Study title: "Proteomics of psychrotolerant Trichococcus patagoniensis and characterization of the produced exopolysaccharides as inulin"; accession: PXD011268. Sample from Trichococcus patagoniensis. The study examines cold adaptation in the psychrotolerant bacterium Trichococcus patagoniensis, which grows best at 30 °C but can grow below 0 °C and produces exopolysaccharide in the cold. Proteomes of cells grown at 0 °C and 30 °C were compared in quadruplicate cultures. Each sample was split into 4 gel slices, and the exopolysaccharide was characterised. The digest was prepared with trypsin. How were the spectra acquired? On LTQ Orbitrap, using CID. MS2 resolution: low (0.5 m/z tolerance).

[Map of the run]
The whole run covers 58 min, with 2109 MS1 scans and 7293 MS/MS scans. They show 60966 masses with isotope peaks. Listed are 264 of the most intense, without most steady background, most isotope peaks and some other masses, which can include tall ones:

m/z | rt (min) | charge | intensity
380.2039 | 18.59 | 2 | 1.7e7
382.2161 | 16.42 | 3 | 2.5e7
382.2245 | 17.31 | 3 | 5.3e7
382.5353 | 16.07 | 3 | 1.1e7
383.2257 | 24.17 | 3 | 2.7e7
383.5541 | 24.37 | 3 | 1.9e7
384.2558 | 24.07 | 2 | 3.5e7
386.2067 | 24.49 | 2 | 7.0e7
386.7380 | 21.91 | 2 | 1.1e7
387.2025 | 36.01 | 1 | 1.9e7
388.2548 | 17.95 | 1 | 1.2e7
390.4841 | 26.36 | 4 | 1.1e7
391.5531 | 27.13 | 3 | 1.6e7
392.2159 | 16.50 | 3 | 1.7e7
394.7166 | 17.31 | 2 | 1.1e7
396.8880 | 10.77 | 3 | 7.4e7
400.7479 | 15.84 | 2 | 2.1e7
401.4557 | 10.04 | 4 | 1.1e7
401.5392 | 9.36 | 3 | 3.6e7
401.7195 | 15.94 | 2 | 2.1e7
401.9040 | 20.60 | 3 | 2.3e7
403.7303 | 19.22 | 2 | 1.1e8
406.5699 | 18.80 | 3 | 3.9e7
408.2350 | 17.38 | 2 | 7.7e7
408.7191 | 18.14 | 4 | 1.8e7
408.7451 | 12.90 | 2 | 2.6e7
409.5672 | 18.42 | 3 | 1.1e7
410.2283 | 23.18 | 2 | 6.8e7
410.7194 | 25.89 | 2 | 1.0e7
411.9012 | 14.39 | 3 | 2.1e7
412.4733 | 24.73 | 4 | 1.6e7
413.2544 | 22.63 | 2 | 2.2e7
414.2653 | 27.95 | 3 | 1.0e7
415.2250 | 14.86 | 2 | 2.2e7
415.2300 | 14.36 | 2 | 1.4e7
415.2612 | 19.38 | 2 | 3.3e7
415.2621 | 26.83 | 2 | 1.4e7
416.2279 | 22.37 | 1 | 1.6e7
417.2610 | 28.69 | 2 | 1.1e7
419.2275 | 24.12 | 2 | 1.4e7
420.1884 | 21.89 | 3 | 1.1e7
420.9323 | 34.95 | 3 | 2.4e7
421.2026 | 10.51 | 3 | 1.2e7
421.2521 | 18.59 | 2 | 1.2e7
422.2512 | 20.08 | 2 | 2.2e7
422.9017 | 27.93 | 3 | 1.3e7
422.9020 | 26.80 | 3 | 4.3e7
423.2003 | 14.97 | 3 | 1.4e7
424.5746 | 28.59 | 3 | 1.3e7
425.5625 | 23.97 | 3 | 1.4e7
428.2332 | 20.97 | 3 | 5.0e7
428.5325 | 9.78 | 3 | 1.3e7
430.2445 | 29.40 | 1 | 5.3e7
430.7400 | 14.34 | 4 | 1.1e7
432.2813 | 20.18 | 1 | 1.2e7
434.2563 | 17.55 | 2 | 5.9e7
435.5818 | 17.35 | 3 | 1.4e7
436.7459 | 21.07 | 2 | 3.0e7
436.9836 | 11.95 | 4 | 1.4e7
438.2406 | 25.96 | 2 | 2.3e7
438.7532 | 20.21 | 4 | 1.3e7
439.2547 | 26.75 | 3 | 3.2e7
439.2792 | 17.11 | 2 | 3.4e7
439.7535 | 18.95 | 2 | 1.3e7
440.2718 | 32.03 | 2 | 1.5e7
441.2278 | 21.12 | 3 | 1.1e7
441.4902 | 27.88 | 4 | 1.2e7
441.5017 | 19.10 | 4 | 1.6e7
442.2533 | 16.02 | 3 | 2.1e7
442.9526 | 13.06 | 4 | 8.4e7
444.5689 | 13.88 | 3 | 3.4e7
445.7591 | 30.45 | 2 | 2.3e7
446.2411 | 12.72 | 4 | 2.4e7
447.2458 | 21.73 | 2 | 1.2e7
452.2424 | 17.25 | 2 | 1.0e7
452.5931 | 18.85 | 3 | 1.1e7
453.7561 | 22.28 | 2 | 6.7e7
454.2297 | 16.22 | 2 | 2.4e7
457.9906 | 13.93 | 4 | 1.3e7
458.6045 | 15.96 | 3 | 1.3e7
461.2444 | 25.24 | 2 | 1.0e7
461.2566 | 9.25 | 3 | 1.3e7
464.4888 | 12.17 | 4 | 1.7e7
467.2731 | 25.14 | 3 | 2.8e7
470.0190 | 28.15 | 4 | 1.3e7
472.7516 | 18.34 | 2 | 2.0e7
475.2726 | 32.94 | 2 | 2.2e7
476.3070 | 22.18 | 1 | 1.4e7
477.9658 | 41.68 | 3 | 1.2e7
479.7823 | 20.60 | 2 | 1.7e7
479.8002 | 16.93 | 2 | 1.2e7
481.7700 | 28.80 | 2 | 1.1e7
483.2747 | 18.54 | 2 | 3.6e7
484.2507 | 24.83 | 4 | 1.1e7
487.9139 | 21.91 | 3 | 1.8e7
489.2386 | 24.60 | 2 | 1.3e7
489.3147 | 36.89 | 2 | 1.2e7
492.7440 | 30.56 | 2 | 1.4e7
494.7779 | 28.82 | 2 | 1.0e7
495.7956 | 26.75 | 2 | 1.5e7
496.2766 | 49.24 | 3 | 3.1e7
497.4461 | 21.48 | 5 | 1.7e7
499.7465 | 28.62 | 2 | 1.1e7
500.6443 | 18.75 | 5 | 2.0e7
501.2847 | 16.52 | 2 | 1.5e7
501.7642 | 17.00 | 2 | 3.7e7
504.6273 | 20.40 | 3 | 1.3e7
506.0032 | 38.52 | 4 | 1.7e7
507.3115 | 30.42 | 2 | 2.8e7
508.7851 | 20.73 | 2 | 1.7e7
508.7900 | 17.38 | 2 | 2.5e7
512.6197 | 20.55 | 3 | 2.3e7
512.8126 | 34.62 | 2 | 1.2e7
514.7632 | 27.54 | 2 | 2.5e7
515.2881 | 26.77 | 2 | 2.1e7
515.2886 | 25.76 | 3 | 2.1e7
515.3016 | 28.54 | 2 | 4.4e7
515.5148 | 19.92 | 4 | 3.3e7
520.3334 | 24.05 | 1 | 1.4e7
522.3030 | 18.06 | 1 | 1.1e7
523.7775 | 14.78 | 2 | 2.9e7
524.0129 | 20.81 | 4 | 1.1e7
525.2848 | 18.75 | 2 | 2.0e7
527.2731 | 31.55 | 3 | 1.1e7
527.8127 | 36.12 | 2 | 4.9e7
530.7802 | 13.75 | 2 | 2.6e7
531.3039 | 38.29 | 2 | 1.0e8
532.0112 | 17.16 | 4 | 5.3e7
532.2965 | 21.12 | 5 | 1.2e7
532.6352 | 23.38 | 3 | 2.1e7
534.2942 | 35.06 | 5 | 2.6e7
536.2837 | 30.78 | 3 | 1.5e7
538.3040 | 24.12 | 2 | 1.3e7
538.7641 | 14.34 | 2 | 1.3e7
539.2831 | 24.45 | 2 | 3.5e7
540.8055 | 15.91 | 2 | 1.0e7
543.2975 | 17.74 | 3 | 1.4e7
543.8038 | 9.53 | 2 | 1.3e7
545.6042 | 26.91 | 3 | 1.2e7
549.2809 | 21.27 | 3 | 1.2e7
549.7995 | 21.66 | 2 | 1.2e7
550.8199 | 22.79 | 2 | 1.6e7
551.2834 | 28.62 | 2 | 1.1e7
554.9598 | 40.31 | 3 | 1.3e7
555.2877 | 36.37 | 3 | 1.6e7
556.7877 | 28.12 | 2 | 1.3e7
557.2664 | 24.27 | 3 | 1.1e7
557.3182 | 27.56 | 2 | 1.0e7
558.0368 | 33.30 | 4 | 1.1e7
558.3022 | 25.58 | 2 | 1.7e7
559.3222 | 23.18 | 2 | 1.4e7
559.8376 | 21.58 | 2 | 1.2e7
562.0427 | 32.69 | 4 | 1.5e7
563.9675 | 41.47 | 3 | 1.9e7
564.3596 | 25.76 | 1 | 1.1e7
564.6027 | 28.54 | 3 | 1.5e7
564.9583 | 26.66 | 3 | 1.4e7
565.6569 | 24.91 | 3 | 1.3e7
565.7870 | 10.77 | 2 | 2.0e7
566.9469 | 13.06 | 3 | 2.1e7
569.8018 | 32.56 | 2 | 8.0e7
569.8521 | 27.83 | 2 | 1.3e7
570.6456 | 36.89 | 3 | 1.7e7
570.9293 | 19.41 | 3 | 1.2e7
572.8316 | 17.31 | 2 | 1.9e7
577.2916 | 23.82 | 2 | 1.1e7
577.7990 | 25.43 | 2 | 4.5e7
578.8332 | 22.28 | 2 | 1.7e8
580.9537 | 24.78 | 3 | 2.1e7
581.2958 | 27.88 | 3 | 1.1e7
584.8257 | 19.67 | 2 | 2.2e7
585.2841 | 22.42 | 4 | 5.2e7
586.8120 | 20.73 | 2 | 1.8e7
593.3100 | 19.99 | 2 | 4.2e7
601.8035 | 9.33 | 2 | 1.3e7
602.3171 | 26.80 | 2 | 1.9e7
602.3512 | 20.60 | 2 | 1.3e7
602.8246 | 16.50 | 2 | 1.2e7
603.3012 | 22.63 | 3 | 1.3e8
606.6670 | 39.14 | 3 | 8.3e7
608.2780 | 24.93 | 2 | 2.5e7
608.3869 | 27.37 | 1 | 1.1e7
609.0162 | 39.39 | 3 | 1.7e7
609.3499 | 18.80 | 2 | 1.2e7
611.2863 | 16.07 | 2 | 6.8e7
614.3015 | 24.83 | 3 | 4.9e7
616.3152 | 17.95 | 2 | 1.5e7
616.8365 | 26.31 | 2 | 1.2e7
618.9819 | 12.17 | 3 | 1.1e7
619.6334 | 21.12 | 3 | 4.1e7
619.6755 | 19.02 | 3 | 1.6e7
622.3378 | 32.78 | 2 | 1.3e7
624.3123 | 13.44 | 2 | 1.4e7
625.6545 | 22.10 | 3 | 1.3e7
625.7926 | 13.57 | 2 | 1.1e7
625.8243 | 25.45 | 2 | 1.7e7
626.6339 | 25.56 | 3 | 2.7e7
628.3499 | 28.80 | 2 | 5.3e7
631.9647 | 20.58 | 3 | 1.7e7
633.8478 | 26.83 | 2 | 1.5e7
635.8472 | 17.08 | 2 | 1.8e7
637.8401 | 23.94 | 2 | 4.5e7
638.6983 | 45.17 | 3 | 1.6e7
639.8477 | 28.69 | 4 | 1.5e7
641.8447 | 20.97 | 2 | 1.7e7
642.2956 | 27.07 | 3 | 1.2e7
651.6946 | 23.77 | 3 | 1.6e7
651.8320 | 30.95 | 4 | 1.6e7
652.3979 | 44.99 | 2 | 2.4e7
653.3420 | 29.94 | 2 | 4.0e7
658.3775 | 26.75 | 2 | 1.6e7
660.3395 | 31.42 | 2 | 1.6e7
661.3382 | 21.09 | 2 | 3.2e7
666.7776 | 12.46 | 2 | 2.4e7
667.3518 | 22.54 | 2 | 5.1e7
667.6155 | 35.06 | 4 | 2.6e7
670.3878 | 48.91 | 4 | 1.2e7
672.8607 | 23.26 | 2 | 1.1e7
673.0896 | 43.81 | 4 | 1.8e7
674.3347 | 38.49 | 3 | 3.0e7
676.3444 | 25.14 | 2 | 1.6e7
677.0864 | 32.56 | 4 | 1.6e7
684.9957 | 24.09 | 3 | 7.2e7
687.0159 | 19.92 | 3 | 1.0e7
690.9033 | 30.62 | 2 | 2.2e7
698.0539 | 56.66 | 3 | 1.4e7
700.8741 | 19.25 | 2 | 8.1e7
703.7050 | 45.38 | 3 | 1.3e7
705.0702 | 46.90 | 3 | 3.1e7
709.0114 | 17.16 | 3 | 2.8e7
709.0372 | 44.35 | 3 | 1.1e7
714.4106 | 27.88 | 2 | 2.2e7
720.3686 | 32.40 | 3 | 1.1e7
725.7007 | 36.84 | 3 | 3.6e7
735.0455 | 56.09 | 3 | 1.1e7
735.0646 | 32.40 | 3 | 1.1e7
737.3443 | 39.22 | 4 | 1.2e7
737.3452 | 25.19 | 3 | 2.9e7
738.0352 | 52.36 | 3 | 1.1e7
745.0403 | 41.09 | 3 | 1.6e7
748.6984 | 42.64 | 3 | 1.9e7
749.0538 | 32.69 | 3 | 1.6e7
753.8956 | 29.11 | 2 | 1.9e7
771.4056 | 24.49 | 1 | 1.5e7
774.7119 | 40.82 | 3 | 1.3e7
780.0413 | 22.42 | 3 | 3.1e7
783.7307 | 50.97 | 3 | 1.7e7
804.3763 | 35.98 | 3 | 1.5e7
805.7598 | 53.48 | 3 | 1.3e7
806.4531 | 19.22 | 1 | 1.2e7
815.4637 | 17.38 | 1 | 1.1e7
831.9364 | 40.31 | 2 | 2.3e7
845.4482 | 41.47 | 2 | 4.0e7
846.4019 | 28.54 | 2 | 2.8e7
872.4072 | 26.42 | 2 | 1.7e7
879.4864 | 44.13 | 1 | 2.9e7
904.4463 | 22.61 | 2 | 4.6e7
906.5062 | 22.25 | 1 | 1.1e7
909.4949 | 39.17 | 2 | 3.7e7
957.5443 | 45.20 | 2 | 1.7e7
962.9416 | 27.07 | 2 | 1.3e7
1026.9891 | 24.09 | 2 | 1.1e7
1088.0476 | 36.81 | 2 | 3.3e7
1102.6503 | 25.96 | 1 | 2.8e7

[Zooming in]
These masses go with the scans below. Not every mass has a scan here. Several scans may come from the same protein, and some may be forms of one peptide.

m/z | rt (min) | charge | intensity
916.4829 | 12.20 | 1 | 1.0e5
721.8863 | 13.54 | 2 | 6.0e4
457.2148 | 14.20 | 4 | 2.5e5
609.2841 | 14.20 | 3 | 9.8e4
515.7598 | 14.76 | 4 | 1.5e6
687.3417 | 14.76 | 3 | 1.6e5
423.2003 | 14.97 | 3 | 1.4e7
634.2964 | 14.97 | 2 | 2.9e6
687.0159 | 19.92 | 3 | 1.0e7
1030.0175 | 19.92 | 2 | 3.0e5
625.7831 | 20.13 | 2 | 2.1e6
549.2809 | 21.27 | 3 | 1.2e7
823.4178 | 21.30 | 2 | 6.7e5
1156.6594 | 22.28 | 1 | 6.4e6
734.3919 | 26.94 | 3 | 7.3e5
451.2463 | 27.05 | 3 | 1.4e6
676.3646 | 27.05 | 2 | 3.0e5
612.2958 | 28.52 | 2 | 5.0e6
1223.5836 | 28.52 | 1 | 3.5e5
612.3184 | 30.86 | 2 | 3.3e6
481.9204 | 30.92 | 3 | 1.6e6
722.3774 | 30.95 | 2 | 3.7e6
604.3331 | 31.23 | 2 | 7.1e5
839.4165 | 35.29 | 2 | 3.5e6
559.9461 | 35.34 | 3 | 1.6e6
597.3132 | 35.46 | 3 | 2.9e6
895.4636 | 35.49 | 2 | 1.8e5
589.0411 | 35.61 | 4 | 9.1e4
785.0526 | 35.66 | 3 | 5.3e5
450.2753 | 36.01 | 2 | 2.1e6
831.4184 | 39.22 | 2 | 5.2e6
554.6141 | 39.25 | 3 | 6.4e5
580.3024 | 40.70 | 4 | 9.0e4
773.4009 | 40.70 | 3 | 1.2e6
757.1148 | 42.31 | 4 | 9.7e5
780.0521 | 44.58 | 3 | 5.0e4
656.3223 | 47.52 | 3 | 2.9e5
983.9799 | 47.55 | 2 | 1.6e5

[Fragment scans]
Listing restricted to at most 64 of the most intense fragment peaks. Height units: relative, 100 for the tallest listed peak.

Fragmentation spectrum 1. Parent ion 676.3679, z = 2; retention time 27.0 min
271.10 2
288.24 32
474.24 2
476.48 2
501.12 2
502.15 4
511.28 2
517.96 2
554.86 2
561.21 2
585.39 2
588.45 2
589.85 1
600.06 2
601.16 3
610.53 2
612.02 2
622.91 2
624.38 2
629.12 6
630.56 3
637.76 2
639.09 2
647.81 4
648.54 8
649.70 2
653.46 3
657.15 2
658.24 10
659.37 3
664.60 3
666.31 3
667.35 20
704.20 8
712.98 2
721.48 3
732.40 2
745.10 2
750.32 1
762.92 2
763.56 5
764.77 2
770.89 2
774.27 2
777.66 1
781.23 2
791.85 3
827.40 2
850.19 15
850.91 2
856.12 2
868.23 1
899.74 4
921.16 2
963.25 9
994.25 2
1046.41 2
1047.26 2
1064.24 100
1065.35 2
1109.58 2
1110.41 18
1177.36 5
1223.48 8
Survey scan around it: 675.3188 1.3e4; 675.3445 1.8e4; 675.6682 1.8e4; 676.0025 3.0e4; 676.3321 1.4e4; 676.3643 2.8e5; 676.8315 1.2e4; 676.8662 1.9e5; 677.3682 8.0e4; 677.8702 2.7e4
Peptide: KLFLSDSSADIR
Match probability: 0.99
Assigned peaks: 288.24 [y2 +IR] | 850.19 [y8] | 963.25 [y9 +L] | 1110.41 [y10 +F] | 1223.48 [y11 +L] | 502.15 [b4] | 704.20 [b6 +SD] | 1064.24 [b10] | 1177.36 [b11 +I] | 271.10 [y2-NH3] | 1046.41 [b10-H2O] | 667.35 [precursor-H2O^2+] | 1065.35 [b10 iso1]

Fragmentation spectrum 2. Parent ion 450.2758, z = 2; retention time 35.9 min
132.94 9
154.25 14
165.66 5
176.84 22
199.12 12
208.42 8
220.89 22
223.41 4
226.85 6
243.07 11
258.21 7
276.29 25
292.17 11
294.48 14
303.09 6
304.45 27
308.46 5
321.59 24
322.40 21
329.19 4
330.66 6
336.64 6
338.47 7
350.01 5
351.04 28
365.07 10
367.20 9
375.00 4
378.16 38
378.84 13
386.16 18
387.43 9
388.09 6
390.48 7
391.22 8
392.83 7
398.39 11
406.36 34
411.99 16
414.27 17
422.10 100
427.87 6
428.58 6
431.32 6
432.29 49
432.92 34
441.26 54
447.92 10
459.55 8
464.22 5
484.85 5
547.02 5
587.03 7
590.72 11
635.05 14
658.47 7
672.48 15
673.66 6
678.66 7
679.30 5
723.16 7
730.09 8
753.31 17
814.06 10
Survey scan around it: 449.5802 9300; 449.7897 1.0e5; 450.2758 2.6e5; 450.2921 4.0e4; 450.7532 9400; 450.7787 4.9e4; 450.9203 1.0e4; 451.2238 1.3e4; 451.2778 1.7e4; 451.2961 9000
Peptide: unassigned

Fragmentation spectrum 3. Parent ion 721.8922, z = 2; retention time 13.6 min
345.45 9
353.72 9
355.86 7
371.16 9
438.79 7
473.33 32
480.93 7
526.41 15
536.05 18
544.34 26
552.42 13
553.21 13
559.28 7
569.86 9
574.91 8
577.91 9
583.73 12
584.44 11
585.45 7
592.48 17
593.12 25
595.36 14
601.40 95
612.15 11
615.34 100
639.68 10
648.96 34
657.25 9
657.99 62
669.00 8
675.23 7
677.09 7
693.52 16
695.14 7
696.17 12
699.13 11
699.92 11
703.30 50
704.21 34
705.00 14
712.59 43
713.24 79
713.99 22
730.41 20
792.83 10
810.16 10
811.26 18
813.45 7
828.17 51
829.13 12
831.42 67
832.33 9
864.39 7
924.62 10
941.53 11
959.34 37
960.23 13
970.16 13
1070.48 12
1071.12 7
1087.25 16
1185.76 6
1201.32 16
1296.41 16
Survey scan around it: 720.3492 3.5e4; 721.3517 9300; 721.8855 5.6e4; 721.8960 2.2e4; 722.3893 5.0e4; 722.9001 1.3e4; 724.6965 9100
Peptide: GAINQQTDAAGLRK
Match probability: 0.99
Assigned peaks: 473.33 [y4] | 544.34 [y5 +A] | 615.34 [y6 +A] | 730.41 [y7 +D] | 831.42 [y8 +T] | 959.34 [y9 +Q] | 1087.25 [y10 +Q] | 1201.32 [y11 +N] | 601.40 [y11^2+] | 657.99 [y12^2+ +I] | 693.52 [y13^2+ +A] | 355.86 [b4] | 612.15 [b6 +QQ] | 828.17 [b8 +TD] | 970.16 [b10 +AA] | 1296.41 [b13 +GLR] | 813.45 [y8-H2O] | 1070.48 [y10-NH3] | 595.36 [b6-NH3] | 695.14 [b7-H2O] | 696.17 [b7-NH3] | 810.16 [b8-H2O] | 811.26 [b8-NH3] | 648.96 [b13^2+ or y12-H2O^2+] | 712.59 [precursor-H2O^2+] | 829.13 [b8 iso1] | 832.33 [y8 iso1] | 960.23 [y9 iso1]

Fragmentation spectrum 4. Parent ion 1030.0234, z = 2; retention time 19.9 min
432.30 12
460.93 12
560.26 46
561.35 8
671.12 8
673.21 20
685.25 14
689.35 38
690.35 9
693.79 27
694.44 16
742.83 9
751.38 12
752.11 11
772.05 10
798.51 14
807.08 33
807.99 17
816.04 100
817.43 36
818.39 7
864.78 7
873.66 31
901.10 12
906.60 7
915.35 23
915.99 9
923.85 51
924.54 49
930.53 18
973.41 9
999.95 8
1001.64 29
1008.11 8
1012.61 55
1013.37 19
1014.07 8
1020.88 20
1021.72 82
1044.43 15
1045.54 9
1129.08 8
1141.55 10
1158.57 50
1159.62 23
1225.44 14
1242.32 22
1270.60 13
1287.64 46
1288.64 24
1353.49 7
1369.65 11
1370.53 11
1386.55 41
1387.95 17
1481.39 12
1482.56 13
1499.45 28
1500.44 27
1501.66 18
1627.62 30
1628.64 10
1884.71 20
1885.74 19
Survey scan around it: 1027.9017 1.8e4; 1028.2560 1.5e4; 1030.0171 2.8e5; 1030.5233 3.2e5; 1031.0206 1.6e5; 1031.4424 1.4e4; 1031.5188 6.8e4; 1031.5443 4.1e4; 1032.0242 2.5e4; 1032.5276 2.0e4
Peptide: IVTDEDVENNLKEKQER
Match probability: 0.99
Assigned peaks: 432.30 [y3 +QER] | 560.26 [y4 +K] | 689.35 [y5 +E] | 817.43 [y6 +K] | 930.53 [y7 +L] | 1044.43 [y8 +N] | 1158.57 [y9 +N] | 1287.64 [y10 +E] | 1386.55 [y11 +V] | 693.79 [y11^2+] | 751.38 [y12^2+ +D] | 816.04 [y13^2+ +E] | 873.66 [y14^2+ +D] | 923.85 [y15^2+ +T] | 973.41 [y16^2+ +V] | 673.21 [b6] | 772.05 [b7 +V] | 901.10 [b8 +E] | 1242.32 [b11 +NNL] | 1499.45 [b13 +KE] | 1627.62 [b14 +K] | 1884.71 [b16 +QE] | 671.12 [y5-H2O] | 1141.55 [y9-NH3] | 1270.60 [y10-NH3] | 1369.65 [y11-NH3] | 1225.44 [b11-NH3] | 1353.49 [b12-NH3] | 1482.56 [b13-NH3] | 1020.88 [precursor-H2O^2+] | 561.35 [y4 iso1] | 690.35 [y5 iso1] | 818.39 [y6 iso1] | 1045.54 [y8 iso1] | 1159.62 [y9 iso1] | 1288.64 [y10 iso1] | 1500.44 [b13 iso1] | 1628.64 [b14 iso1] | 1885.74 [b16 iso1]

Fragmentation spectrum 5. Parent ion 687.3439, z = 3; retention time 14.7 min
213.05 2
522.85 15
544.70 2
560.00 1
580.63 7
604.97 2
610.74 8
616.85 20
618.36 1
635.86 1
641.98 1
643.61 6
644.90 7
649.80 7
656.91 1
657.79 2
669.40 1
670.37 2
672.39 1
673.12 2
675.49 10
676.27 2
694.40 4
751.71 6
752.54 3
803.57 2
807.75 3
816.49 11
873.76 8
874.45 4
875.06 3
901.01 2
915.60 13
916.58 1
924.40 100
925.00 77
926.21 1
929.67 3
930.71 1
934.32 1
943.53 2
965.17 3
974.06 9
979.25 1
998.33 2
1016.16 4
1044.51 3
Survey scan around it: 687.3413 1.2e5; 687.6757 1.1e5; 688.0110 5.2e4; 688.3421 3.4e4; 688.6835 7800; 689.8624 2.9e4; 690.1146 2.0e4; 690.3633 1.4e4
Against scan 4, this peptide measures about 0.98 Da heavier. The peaks in common include scan 4's y8, y12^2+, y13^2+ and y14^2+.
Peptide: IVTDEDVEN(deam)NLKEKQER
Match probability: 0.95
Assigned peaks: 1044.51 [y8] | 522.85 [y8^2+] | 644.90 [y10^2+ +EN(deam)] | 694.40 [y11^2+ +V] | 751.71 [y12^2+ +D] | 816.49 [y13^2+ +E] | 873.76 [y14^2+ +D] | 924.40 [y15^2+ +T] | 616.85 [y15^3+] | 974.06 [y16^2+ +V] | 649.80 [y16^3+] | 213.05 [b2 +IV] | 1016.16 [b9] | 943.53 [b16^2+] | 915.60 [y15-H2O^2+] | 998.33 [b9-H2O]

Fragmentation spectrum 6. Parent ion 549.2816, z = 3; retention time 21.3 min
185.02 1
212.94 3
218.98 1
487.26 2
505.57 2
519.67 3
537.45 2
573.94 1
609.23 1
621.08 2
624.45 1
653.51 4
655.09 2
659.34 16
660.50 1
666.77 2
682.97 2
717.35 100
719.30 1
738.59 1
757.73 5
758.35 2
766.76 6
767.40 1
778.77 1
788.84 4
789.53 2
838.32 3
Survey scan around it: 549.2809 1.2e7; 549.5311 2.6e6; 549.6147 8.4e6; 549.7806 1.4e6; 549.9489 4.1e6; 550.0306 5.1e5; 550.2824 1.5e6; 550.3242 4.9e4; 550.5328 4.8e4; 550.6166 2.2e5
Relative to scan 4, the neutral mass is about 413.21 Da lighter. Shifted by that mass, divided by the ion's charge: scan 4's y14^2+ to 666.77 (y11^2+ here), y15^2+ to 717.35 (y12^2+ here), y16^2+ to 766.76 (y13^2+ here).
Peptide: IVTDEDVENNLKEK
Match probability: 0.90
Assigned peaks: 666.77 [y11^2+] | 717.35 [y12^2+ +T] | 766.76 [y13^2+ +V] | 212.94 [b2 +IV]

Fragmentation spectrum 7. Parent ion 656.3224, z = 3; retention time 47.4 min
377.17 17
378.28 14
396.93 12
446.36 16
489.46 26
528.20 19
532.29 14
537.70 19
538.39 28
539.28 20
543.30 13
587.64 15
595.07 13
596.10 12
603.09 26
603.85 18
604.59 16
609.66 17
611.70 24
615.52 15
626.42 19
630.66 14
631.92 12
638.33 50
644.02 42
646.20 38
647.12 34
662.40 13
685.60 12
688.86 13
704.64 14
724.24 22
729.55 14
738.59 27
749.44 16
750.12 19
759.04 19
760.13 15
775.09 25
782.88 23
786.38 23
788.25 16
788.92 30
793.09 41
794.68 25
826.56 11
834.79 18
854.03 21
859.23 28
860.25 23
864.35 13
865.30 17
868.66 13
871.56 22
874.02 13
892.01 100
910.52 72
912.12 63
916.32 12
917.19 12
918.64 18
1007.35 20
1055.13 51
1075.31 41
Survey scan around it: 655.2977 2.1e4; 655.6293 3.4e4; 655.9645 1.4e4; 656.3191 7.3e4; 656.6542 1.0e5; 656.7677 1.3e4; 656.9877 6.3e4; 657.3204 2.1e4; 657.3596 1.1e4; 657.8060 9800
Peptide: TEATGYGLVYYTQEMLK
Match probability: 0.90
Assigned peaks: 912.12 [y7] | 1075.31 [y8 +Y] | 587.64 [y9^2+ +V] | 644.02 [y10^2+ +L] | 782.88 [y13^2+ +GYG] | 868.66 [y15^2+ +AT] | 793.09 [b8] | 396.93 [b8^2+] | 892.01 [b9 +V] | 446.36 [b9^2+] | 1055.13 [b10 +Y] | 528.20 [b10^2+] | 609.66 [b11^2+ +Y] | 724.24 [b13^2+ +TQ] | 788.92 [b14^2+ +E] | 854.03 [b15^2+ +M] | 910.52 [b16^2+ +L]

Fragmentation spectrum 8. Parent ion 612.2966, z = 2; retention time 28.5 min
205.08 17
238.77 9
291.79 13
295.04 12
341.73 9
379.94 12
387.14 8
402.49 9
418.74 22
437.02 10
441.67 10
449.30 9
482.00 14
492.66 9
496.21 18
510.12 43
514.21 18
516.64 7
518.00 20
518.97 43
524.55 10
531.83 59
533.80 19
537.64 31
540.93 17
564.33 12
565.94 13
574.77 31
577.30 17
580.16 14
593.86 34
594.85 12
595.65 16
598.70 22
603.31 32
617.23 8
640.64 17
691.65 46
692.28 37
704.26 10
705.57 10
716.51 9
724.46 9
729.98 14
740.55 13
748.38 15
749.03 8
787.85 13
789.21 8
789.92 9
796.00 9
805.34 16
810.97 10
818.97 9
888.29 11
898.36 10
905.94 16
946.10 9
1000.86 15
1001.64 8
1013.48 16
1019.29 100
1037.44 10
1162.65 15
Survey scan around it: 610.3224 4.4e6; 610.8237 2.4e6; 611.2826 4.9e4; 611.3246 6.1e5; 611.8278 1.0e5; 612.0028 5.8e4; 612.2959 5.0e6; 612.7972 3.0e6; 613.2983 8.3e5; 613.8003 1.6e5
Peptide: AM(ox)SIITDSAIEG
Match probability: 0.90
Assigned peaks: 205.08 [y2 +EG] | 692.28 [y7] | 805.34 [y8 +I] | 748.38 [b7] | 1019.29 [b10 +SAI] | 514.21 [b5-H2O] | 888.29 [b9-H2O] | 603.31 [precursor-H2O^2+]

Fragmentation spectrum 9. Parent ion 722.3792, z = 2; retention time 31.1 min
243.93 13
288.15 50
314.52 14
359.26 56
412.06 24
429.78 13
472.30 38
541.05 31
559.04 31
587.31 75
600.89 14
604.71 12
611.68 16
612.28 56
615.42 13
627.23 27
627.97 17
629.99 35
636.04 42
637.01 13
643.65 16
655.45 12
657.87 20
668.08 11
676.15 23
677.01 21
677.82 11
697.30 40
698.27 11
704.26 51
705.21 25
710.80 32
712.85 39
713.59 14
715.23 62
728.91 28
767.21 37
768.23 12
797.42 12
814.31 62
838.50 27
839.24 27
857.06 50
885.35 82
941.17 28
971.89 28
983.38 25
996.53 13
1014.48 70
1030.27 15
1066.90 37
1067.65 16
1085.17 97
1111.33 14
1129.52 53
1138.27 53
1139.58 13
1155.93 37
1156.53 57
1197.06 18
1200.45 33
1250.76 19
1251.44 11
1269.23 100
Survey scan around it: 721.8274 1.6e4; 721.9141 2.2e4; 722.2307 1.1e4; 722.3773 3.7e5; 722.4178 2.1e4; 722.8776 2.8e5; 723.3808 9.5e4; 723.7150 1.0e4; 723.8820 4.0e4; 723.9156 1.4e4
Peptide: TAAADEAVQDLALR
Match probability: 0.99
Assigned peaks: 288.15 [y2 +LR] | 359.26 [y3 +A] | 472.30 [y4 +L] | 587.31 [y5 +D] | 715.23 [y6 +Q] | 814.31 [y7 +V] | 885.35 [y8 +A] | 1014.48 [y9 +E] | 1129.52 [y10 +D] | 1200.45 [y11 +A] | 600.89 [y11^2+] | 636.04 [y12^2+ +A] | 243.93 [b3 +TAA] | 559.04 [b6 +ADE] | 629.99 [b7 +A] | 857.06 [b9 +VQ] | 1085.17 [b11 +DL] | 1156.53 [b12 +A] | 1111.33 [y10-H2O] | 412.06 [b5-H2O] | 541.05 [b6-H2O] | 839.24 [b9-H2O] | 1251.44 [b13-H2O]

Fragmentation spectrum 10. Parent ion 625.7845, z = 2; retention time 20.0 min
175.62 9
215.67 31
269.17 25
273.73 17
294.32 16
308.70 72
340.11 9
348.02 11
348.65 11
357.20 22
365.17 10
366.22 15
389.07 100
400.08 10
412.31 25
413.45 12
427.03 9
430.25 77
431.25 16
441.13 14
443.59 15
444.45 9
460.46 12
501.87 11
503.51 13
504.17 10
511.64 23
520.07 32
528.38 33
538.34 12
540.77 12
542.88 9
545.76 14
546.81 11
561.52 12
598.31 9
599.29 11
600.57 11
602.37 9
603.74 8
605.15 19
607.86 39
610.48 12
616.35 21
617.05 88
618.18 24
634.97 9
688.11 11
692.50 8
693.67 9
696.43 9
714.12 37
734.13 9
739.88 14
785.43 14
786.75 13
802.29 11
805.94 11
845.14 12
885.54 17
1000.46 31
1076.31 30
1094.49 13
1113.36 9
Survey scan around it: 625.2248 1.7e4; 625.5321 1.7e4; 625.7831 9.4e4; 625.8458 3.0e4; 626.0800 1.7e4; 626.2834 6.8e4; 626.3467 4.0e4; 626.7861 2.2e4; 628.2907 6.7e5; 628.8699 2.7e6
Peptide: (pyro)-QYNMDADRVR
Match probability: 0.99
Assigned peaks: 430.25 [y3 +RVR] | 616.35 [y5 +AD] | 308.70 [y5^2+] | 366.22 [y6^2+ +D] | 389.07 [b3 +(pyro)-QYN] | 520.07 [b4 +M] | 634.97 [b5 +D] | 1076.31 [b9] | 412.31 [y3-H2O] | 598.31 [y5-H2O] | 599.29 [y5-NH3] | 688.11 [b6-H2O] | 617.05 [precursor-H2O^2+] | 431.25 [y3 iso1]

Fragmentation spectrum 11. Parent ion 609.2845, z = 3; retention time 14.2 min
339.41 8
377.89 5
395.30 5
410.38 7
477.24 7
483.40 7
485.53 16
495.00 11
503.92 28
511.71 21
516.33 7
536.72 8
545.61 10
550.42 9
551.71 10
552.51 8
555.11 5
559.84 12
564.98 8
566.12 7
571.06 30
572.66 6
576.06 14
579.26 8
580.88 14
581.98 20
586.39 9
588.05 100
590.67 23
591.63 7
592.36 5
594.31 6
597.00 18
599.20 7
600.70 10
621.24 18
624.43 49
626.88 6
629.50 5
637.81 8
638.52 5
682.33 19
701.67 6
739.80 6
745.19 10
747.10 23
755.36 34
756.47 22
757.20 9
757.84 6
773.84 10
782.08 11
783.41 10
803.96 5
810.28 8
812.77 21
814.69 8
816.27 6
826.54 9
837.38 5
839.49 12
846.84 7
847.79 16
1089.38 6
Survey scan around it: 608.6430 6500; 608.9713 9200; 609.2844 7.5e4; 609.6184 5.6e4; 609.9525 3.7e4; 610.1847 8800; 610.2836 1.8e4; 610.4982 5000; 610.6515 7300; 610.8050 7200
Peptide: GGSDFDPKGKTDAEVM(ox)R
Match probability: 0.99
Assigned peaks: 550.42 [y4] | 621.24 [y5 +A] | 837.38 [y7 +TD] | 483.40 [y8^2+ +K] | 511.71 [y9^2+ +G] | 576.06 [y10^2+ +K] | 624.43 [y11^2+ +P] | 682.33 [y12^2+ +D] | 755.36 [y13^2+ +F] | 812.77 [y14^2+ +D] | 579.26 [b6] | 826.54 [b16^2+]

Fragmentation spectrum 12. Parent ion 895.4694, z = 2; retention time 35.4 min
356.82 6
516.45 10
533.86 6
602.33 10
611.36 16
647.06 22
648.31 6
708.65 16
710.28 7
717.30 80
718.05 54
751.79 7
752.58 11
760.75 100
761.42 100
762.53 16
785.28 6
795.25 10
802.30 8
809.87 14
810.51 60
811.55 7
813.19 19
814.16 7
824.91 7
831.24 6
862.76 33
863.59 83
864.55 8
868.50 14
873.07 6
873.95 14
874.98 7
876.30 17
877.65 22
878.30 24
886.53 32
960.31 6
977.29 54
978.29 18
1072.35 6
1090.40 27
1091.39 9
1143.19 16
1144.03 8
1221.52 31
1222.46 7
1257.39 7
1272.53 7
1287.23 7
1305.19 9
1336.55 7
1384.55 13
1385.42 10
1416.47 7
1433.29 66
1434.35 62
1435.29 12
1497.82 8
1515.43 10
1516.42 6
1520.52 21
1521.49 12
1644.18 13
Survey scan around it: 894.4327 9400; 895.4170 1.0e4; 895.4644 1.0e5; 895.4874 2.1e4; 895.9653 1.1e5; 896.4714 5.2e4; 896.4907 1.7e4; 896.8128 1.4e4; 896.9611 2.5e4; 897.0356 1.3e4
Peptide: GLVSPDMLTNDIQMKK
Match probability: 0.99
Assigned peaks: 533.86 [y4] | 647.06 [y5 +I] | 876.30 [y7 +ND] | 977.29 [y8 +T] | 1090.40 [y9 +L] | 1221.52 [y10 +M] | 611.36 [y10^2+] | 1336.55 [y11 +D] | 1433.29 [y12 +P] | 717.30 [y12^2+] | 1520.52 [y13 +S] | 760.75 [y13^2+] | 810.51 [y14^2+ +V] | 356.82 [b4] | 813.19 [b8] | 1143.19 [b11 +TND] | 1384.55 [b13 +IQ] | 1515.43 [b14 +M] | 960.31 [y8-NH3] | 1072.35 [y9-H2O] | 602.33 [y10-H2O^2+] | 1416.47 [y12-NH3] | 751.79 [y13-H2O^2+] | 795.25 [b8-H2O] | 785.28 [a8] | 886.53 [precursor-H2O^2+] | 814.16 [b8 iso1] | 978.29 [y8 iso1] | 1091.39 [y9 iso1] | 1144.03 [b11 iso1] | 1222.46 [y10 iso1] | 1385.42 [b13 iso1] | 1434.35 [y12 iso1] | 1516.42 [b14 iso1] | 1521.49 [y13 iso1]

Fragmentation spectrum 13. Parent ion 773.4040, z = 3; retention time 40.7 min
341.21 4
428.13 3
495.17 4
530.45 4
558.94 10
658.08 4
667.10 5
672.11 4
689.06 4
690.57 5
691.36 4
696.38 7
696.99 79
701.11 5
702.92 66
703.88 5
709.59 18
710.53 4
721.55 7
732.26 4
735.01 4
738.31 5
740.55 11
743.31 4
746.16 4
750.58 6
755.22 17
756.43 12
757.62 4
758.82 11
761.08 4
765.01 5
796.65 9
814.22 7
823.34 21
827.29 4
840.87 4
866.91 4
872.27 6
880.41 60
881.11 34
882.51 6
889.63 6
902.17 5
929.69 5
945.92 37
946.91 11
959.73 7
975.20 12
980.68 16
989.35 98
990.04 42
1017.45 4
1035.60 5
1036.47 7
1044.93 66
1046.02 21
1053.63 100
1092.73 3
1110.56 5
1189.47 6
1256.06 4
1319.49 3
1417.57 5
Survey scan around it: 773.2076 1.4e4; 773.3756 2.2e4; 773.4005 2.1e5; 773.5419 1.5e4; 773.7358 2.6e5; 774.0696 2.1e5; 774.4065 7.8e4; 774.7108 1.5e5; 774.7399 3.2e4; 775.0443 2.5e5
Peptide: VLQSMDQVVENANALTAQMKK
Match probability: 0.90
Assigned peaks: 709.59 [y13^2+] | 758.82 [y14^2+ +V] | 823.34 [y15^2+ +Q] | 880.41 [y16^2+ +D] | 945.92 [y17^2+ +M] | 989.35 [y18^2+ +S] | 1053.63 [y19^2+ +Q] | 702.92 [y19^3+] | 740.55 [y20^3+ +L] | 341.21 [b3 +VLQ] | 428.13 [b4 +S] | 980.68 [y18-H2O^2+]

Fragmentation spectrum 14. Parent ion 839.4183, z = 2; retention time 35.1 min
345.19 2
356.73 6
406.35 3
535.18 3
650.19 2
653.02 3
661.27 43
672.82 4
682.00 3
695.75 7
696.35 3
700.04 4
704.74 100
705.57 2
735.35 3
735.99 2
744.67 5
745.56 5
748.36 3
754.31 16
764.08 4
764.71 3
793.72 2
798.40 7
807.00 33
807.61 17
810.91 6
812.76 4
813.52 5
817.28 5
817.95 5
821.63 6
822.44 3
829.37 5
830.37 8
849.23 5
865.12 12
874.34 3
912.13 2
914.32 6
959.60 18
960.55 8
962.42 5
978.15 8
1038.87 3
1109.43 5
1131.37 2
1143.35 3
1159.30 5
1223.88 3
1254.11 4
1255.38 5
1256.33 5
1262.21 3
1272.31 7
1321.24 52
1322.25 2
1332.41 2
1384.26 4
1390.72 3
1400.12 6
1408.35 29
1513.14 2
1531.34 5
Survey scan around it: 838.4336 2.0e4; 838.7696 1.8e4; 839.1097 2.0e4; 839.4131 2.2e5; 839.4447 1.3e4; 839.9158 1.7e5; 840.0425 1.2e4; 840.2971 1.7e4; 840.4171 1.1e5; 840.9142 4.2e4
Against scan 12, the neutral mass is about 112.10 Da lighter. Shared peaks include scan 12's b11. Shifted by that mass: that scan's y5 to 535.18 (y4 here), y7 to 764.08 (y6 here), y8 to 865.12 (y7 here), y9 to 978.15 (y8 here), y12 to 1321.24 (y11 here).
Peptide: GLVSPDMLTNDIQM(ox)K
Match probability: 0.95
Other candidates: GLVSPDM(ox)LTNDIQMK, probability 0.05
Assigned peaks, taking the likeliest candidate: 535.18 [y4] | 650.19 [y5 +D] | 764.08 [y6 +N] | 865.12 [y7 +T] | 978.15 [y8 +L] | 1321.24 [y11 +PDM] | 661.27 [y11^2+] | 1408.35 [y12 +S] | 704.74 [y12^2+] | 754.31 [y13^2+ +V] | 700.04 [b7] | 914.32 [b9 +LT] | 1143.35 [b11 +ND] | 1256.33 [b12 +I] | 1531.34 [b14 +QM(ox)] | 682.00 [b7-H2O] | 1322.25 [y11 iso1]

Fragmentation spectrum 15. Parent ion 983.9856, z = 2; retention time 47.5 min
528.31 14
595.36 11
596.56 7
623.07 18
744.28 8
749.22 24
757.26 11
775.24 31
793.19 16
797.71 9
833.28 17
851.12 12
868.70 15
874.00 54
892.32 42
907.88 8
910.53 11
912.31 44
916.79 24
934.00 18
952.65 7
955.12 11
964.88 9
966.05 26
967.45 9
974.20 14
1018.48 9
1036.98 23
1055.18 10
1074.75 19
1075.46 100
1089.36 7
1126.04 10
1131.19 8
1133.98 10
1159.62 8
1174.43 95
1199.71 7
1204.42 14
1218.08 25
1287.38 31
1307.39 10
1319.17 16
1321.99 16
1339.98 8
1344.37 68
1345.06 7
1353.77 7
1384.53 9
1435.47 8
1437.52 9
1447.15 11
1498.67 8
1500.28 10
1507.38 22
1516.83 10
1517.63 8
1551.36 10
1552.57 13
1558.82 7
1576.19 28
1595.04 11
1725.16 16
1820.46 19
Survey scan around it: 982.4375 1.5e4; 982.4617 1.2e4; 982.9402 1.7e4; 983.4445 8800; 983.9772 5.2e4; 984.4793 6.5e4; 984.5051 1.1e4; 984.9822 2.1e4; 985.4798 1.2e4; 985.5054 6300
The same neutral mass as scan 7, at another charge and at about the same time. The peaks in common include scan 7's b8, b9, b10, y7, y8 and y15^2+.
Peptide: TEATGYGLVYYTQEMLK
Match probability: 0.99
Assigned peaks: 749.22 [y6] | 912.31 [y7 +Y] | 1075.46 [y8 +Y] | 1174.43 [y9 +V] | 1287.38 [y10 +L] | 1344.37 [y11 +G] | 1507.38 [y12 +Y] | 833.28 [y14^2+ +TG] | 868.70 [y15^2+ +A] | 623.07 [b6] | 793.19 [b8 +GL] | 892.32 [b9 +V] | 1055.18 [b10 +Y] | 1820.46 [b16] | 775.24 [b8-H2O]

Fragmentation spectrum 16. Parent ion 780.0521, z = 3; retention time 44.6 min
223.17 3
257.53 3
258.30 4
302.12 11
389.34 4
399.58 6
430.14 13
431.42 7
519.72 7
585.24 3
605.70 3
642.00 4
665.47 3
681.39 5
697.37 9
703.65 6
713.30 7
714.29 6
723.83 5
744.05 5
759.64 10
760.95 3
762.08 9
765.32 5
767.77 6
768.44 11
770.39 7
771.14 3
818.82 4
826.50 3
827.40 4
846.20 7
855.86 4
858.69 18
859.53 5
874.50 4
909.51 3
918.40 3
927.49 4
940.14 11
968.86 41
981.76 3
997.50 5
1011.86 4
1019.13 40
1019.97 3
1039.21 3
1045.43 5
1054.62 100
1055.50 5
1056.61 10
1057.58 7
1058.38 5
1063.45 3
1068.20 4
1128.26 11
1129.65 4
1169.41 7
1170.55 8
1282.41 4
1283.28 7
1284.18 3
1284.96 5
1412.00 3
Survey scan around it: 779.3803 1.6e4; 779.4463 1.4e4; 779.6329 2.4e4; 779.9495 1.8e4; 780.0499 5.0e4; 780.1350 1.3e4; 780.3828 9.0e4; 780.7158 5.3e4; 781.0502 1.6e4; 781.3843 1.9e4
Compared with scan 7, this peptide measures about 371.19 Da heavier. Moved by the same mass, divided by the ion's charge: scan 7's y7 to 1283.28 (y11 here), y13^2+ to 968.86 (y17^2+ here), y15^2+ to 1054.62 (y19^2+ here).
Peptide: TEATGYGLVYYTQEMLKAN(deam)GK
Match probability: 0.65
Other candidates: TEATGYGLVYYTQ(deam)EMLKANGK, probability 0.15
Assigned peaks, taking the likeliest candidate: 762.08 [y7] | 1019.13 [y9 +QE] | 1283.28 [y11 +YT] | 642.00 [y11^2+] | 858.69 [y15^2+] | 940.14 [y16^2+ +Y] | 968.86 [y17^2+ +G] | 1054.62 [y19^2+ +AT] | 1019.97 [y9 iso1] | 1284.18 [y11 iso1]

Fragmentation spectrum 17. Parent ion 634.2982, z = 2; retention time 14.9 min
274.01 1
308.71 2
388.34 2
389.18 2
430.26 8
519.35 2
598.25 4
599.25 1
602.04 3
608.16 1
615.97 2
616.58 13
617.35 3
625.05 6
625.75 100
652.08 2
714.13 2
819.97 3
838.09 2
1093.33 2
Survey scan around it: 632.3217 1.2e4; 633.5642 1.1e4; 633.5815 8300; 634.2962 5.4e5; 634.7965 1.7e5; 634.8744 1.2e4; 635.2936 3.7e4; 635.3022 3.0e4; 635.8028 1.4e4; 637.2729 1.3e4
Relative to scan 10, the neutral mass is about 17.03 Da heavier. The peaks in common include scan 10's y3, y5 and y5^2+. Shifted by that mass: scan 10's b5 to 652.08, b9 to 1093.33.
Peptide: QYNMDADRVR
Match probability: 0.90
Assigned peaks: 430.26 [y3 +RVR] | 616.58 [y5 +AD] | 308.71 [y5^2+] | 652.08 [b5] | 838.09 [b7 +AD] | 1093.33 [b9 +RV] | 598.25 [y5-H2O] | 819.97 [b7-H2O] | 625.05 [precursor-H2O^2+]

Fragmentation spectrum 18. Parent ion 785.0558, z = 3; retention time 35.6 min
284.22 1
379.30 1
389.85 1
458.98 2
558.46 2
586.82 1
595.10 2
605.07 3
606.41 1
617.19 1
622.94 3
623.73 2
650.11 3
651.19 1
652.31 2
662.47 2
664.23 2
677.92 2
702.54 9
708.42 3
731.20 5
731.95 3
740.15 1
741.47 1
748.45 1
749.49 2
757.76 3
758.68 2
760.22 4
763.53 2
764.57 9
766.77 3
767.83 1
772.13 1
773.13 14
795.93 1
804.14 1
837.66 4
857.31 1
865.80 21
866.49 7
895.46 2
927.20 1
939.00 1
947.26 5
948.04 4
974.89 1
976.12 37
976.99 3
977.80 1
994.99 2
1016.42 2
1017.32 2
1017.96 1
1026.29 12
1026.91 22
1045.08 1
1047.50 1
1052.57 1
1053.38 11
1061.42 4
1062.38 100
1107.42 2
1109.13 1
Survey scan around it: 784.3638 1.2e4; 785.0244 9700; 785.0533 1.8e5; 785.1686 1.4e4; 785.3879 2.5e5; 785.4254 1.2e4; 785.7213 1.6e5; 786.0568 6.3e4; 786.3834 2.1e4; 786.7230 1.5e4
Peptide: TEATGYGLVYYTQEM(ox)LKANGK
Match probability: 0.90
Assigned peaks: 650.11 [y11^2+] | 837.66 [y14^2+ +LVY] | 865.80 [y15^2+ +G] | 976.12 [y17^2+ +GY] | 1026.91 [y18^2+ +T] | 1062.38 [y19^2+ +A] | 708.42 [y19^3+] | 702.54 [y19-H2O^3+] | 1053.38 [y19-H2O^2+ or y19-NH3^2+]

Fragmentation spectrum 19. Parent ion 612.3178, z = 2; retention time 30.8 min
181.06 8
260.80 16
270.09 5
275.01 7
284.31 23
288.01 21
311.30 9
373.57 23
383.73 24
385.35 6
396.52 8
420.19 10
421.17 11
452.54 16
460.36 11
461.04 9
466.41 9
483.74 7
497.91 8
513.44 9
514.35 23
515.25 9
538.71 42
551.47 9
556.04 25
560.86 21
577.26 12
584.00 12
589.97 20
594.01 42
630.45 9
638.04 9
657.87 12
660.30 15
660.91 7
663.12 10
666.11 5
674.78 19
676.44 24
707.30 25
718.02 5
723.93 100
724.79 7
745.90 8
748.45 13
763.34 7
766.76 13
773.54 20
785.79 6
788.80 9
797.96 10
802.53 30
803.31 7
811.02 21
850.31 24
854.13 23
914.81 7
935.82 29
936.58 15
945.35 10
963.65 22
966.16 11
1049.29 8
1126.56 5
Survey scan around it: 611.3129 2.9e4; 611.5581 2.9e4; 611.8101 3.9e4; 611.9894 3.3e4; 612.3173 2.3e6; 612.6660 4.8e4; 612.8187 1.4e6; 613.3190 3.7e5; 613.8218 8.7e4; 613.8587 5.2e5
Relative to scan 1, the neutral mass is about 128.10 Da lighter. Recurring here: scan 1's y2 and y8. Moved by the same mass: scan 1's b11 to 1049.29 (b10 here).
Peptide: LFLSDSSADIR
Match probability: 0.99
Assigned peaks: 288.01 [y2 +IR] | 763.34 [y7] | 850.31 [y8 +S] | 260.80 [b2 +LF] | 461.04 [b4 +LS] | 663.12 [b6 +DS] | 1049.29 [b10] | 270.09 [y2-H2O] | 945.35 [y9-H2O]

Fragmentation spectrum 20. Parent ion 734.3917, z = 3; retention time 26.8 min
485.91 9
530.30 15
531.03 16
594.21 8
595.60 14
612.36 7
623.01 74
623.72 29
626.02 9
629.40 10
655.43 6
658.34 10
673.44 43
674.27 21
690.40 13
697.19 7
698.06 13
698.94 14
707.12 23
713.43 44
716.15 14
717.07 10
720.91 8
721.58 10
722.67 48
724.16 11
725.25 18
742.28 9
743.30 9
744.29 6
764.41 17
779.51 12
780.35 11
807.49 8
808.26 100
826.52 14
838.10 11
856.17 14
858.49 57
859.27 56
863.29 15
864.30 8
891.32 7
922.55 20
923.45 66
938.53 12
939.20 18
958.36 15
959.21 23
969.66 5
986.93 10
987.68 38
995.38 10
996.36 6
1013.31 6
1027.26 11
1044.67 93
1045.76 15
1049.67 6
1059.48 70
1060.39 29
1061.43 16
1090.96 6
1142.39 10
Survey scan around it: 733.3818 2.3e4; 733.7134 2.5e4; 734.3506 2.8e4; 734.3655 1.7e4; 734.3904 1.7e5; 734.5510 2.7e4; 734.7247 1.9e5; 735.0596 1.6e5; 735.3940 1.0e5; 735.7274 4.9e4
Peptide: LN(deam)GAETGVLTGKPVVM(ox)NGSLAR
Match probability: 0.65
Assigned peaks: 764.41 [y7] | 863.29 [y8 +V] | 1059.48 [y10 +PV] | 530.30 [y10^2+] | 594.21 [y11^2+ +K] | 623.01 [y12^2+ +G] | 673.44 [y13^2+ +T] | 779.51 [y15^2+ +VL] | 808.26 [y16^2+ +G] | 858.49 [y17^2+ +T] | 923.45 [y18^2+ +E] | 958.36 [y19^2+ +A] | 986.93 [y20^2+ +G] | 1044.67 [y21^2+ +N(deam)] | 1142.39 [b12] | 720.91 [y14-H2O^2+] | 725.25 [b8-H2O] | 969.66 [b20-H2O^2+] | 864.30 [y8 iso1] | 1060.39 [y10 iso1]

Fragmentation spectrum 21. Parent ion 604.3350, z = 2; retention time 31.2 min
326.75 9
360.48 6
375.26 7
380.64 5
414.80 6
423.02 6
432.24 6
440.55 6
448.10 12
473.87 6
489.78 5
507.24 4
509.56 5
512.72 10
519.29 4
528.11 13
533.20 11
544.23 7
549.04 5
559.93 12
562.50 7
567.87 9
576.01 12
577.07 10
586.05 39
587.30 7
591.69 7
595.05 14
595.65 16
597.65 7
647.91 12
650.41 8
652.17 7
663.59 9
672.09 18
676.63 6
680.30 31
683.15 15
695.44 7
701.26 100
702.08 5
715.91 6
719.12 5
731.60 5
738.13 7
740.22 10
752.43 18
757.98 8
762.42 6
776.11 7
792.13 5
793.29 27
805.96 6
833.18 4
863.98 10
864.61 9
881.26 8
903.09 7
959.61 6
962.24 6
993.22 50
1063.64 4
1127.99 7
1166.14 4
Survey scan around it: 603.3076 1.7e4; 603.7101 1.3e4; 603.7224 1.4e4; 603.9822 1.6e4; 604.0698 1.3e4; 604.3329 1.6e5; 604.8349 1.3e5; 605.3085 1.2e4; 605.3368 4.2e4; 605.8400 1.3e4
Peptide: ITEALFTGEVK
Match probability: 0.99
Assigned peaks: 375.26 [y3 +EVK] | 432.24 [y4 +G] | 533.20 [y5 +T] | 680.30 [y6 +F] | 793.29 [y7 +L] | 864.61 [y8 +A] | 993.22 [y9 +E] | 528.11 [b5] | 962.24 [b9] | 595.05 [precursor-H2O^2+]

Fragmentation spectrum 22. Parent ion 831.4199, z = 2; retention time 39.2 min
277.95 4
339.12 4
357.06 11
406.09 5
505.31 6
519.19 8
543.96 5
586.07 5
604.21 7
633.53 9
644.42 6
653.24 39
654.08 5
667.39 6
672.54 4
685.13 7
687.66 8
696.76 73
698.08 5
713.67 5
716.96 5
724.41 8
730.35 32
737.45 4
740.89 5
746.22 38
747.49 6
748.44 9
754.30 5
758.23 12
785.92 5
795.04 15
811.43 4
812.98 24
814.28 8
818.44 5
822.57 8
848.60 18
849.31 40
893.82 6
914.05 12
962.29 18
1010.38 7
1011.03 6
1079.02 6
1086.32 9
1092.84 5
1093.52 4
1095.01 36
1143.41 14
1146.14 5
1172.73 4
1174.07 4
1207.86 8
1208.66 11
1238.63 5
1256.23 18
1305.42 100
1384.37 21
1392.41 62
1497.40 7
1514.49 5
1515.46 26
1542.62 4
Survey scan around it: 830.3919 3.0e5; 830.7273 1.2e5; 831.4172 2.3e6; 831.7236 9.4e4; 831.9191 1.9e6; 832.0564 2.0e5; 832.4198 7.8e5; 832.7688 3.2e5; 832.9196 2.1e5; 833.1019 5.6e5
Against scan 14, this peptide measures about 16.00 Da lighter. Shared peaks include that scan's b9, b11 and b12. Shifted by that mass: scan 14's b14 to 1515.46, y4 to 519.19, y6 to 748.44, y7 to 849.31, y8 to 962.29.
Peptide: GLVSPDMLTNDIQMK
Match probability: 0.99
Assigned peaks: 277.95 [y2 +MK] | 406.09 [y3 +Q] | 519.19 [y4 +I] | 748.44 [y6 +ND] | 849.31 [y7 +T] | 962.29 [y8 +L] | 1093.52 [y9 +M] | 1208.66 [y10 +D] | 1305.42 [y11 +P] | 653.24 [y11^2+] | 1392.41 [y12 +S] | 696.76 [y12^2+] | 746.22 [y13^2+ +V] | 357.06 [b4] | 812.98 [b8] | 914.05 [b9 +T] | 1143.41 [b11 +ND] | 1256.23 [b12 +I] | 1384.37 [b13 +Q] | 1515.46 [b14 +M] | 339.12 [b4-H2O] | 795.04 [b8-H2O] | 1010.38 [b10-H2O] | 1497.40 [b14-H2O]

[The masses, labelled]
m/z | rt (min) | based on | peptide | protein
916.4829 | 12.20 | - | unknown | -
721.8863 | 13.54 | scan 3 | GAINQQTDAAGLRK | tyrS
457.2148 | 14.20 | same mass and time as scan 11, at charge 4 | GGSDFDPKGKTDAEVM(ox)R | Glutamate dehydrogenase (A0A2T5IRC4)
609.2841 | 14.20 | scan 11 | GGSDFDPKGKTDAEVM(ox)R | Glutamate dehydrogenase (A0A2T5IRC4)
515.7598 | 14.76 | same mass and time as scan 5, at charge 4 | IVTDEDVEN(deam)NLKEKQER | tig
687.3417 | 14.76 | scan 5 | IVTDEDVEN(deam)NLKEKQER | tig
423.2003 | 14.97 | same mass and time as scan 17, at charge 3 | QYNMDADRVR | tig
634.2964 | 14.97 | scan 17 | QYNMDADRVR | tig
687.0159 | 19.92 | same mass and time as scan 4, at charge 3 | IVTDEDVENNLKEKQER | tig
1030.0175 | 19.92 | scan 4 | IVTDEDVENNLKEKQER | tig
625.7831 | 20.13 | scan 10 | (pyro)-QYNMDADRVR | tig
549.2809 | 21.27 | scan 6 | IVTDEDVENNLKEK | tig
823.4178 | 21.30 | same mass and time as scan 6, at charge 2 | IVTDEDVENNLKEK | tig
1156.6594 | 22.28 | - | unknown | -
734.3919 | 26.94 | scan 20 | LN(deam)GAETGVLTGKPVVM(ox)NGSLAR (uncertain) | Glutamate dehydrogenase (A0A2T5IRC4), if the peptide is right
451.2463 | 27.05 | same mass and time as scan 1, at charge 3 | KLFLSDSSADIR | tyrS
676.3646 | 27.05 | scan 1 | KLFLSDSSADIR | tyrS
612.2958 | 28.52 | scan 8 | AM(ox)SIITDSAIEG | tig
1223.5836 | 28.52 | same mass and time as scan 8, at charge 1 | AM(ox)SIITDSAIEG | tig
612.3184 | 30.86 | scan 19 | LFLSDSSADIR | tyrS
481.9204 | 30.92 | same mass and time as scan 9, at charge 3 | TAAADEAVQDLALR | tig
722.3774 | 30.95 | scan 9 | TAAADEAVQDLALR | tig
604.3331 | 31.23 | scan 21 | ITEALFTGEVK | tyrS
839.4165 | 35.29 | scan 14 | GLVSPDMLTNDIQM(ox)K (site uncertain) | tig
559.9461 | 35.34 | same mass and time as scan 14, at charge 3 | GLVSPDMLTNDIQM(ox)K (site uncertain) | tig
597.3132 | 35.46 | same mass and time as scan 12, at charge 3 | GLVSPDMLTNDIQMKK | tig
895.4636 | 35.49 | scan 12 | GLVSPDMLTNDIQMKK | tig
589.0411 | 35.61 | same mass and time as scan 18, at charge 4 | TEATGYGLVYYTQEM(ox)LKANGK | Glutamate dehydrogenase (A0A2T5IRC4)
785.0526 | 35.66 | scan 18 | TEATGYGLVYYTQEM(ox)LKANGK | Glutamate dehydrogenase (A0A2T5IRC4)
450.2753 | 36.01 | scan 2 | unknown | -
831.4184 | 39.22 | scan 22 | GLVSPDMLTNDIQMK | tig
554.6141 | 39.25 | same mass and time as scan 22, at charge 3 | GLVSPDMLTNDIQMK | tig
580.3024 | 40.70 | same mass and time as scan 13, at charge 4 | VLQSMDQVVENANALTAQMKK | tyrS
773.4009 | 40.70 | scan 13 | VLQSMDQVVENANALTAQMKK | tyrS
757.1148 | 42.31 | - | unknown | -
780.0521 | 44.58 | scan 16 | TEATGYGLVYYTQEMLKAN(deam)GK (uncertain) | Glutamate dehydrogenase (A0A2T5IRC4), if the peptide is right
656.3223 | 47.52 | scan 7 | TEATGYGLVYYTQEMLK | Glutamate dehydrogenase (A0A2T5IRC4)
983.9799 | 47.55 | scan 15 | TEATGYGLVYYTQEMLK | Glutamate dehydrogenase (A0A2T5IRC4)

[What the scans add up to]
- Scans 1, 3, 13, 19 and 21: 5 peptides of Tyrosine--tRNA ligase (tyrS, A0A2T5IPC6). These scans cover residues 11-24, 87-118 and 318-328 of its 420 residues.
- Scans 4, 5, 6, 8, 9, 10, 12, 14, 17 and 22: 7 peptides of Trigger factor (tig, A0A2T5ILQ5). These scans cover residues 132-148, 280-293 and 389-426 of its 426 residues.
- Scans 7, 11, 15 and 18: 3 peptides of Glutamate dehydrogenase (C8U37_101216, A0A2T5IRC4). These scans cover residues 130-146 and 209-229 of its 448 residues. Scans 16 and 20 may belong here too.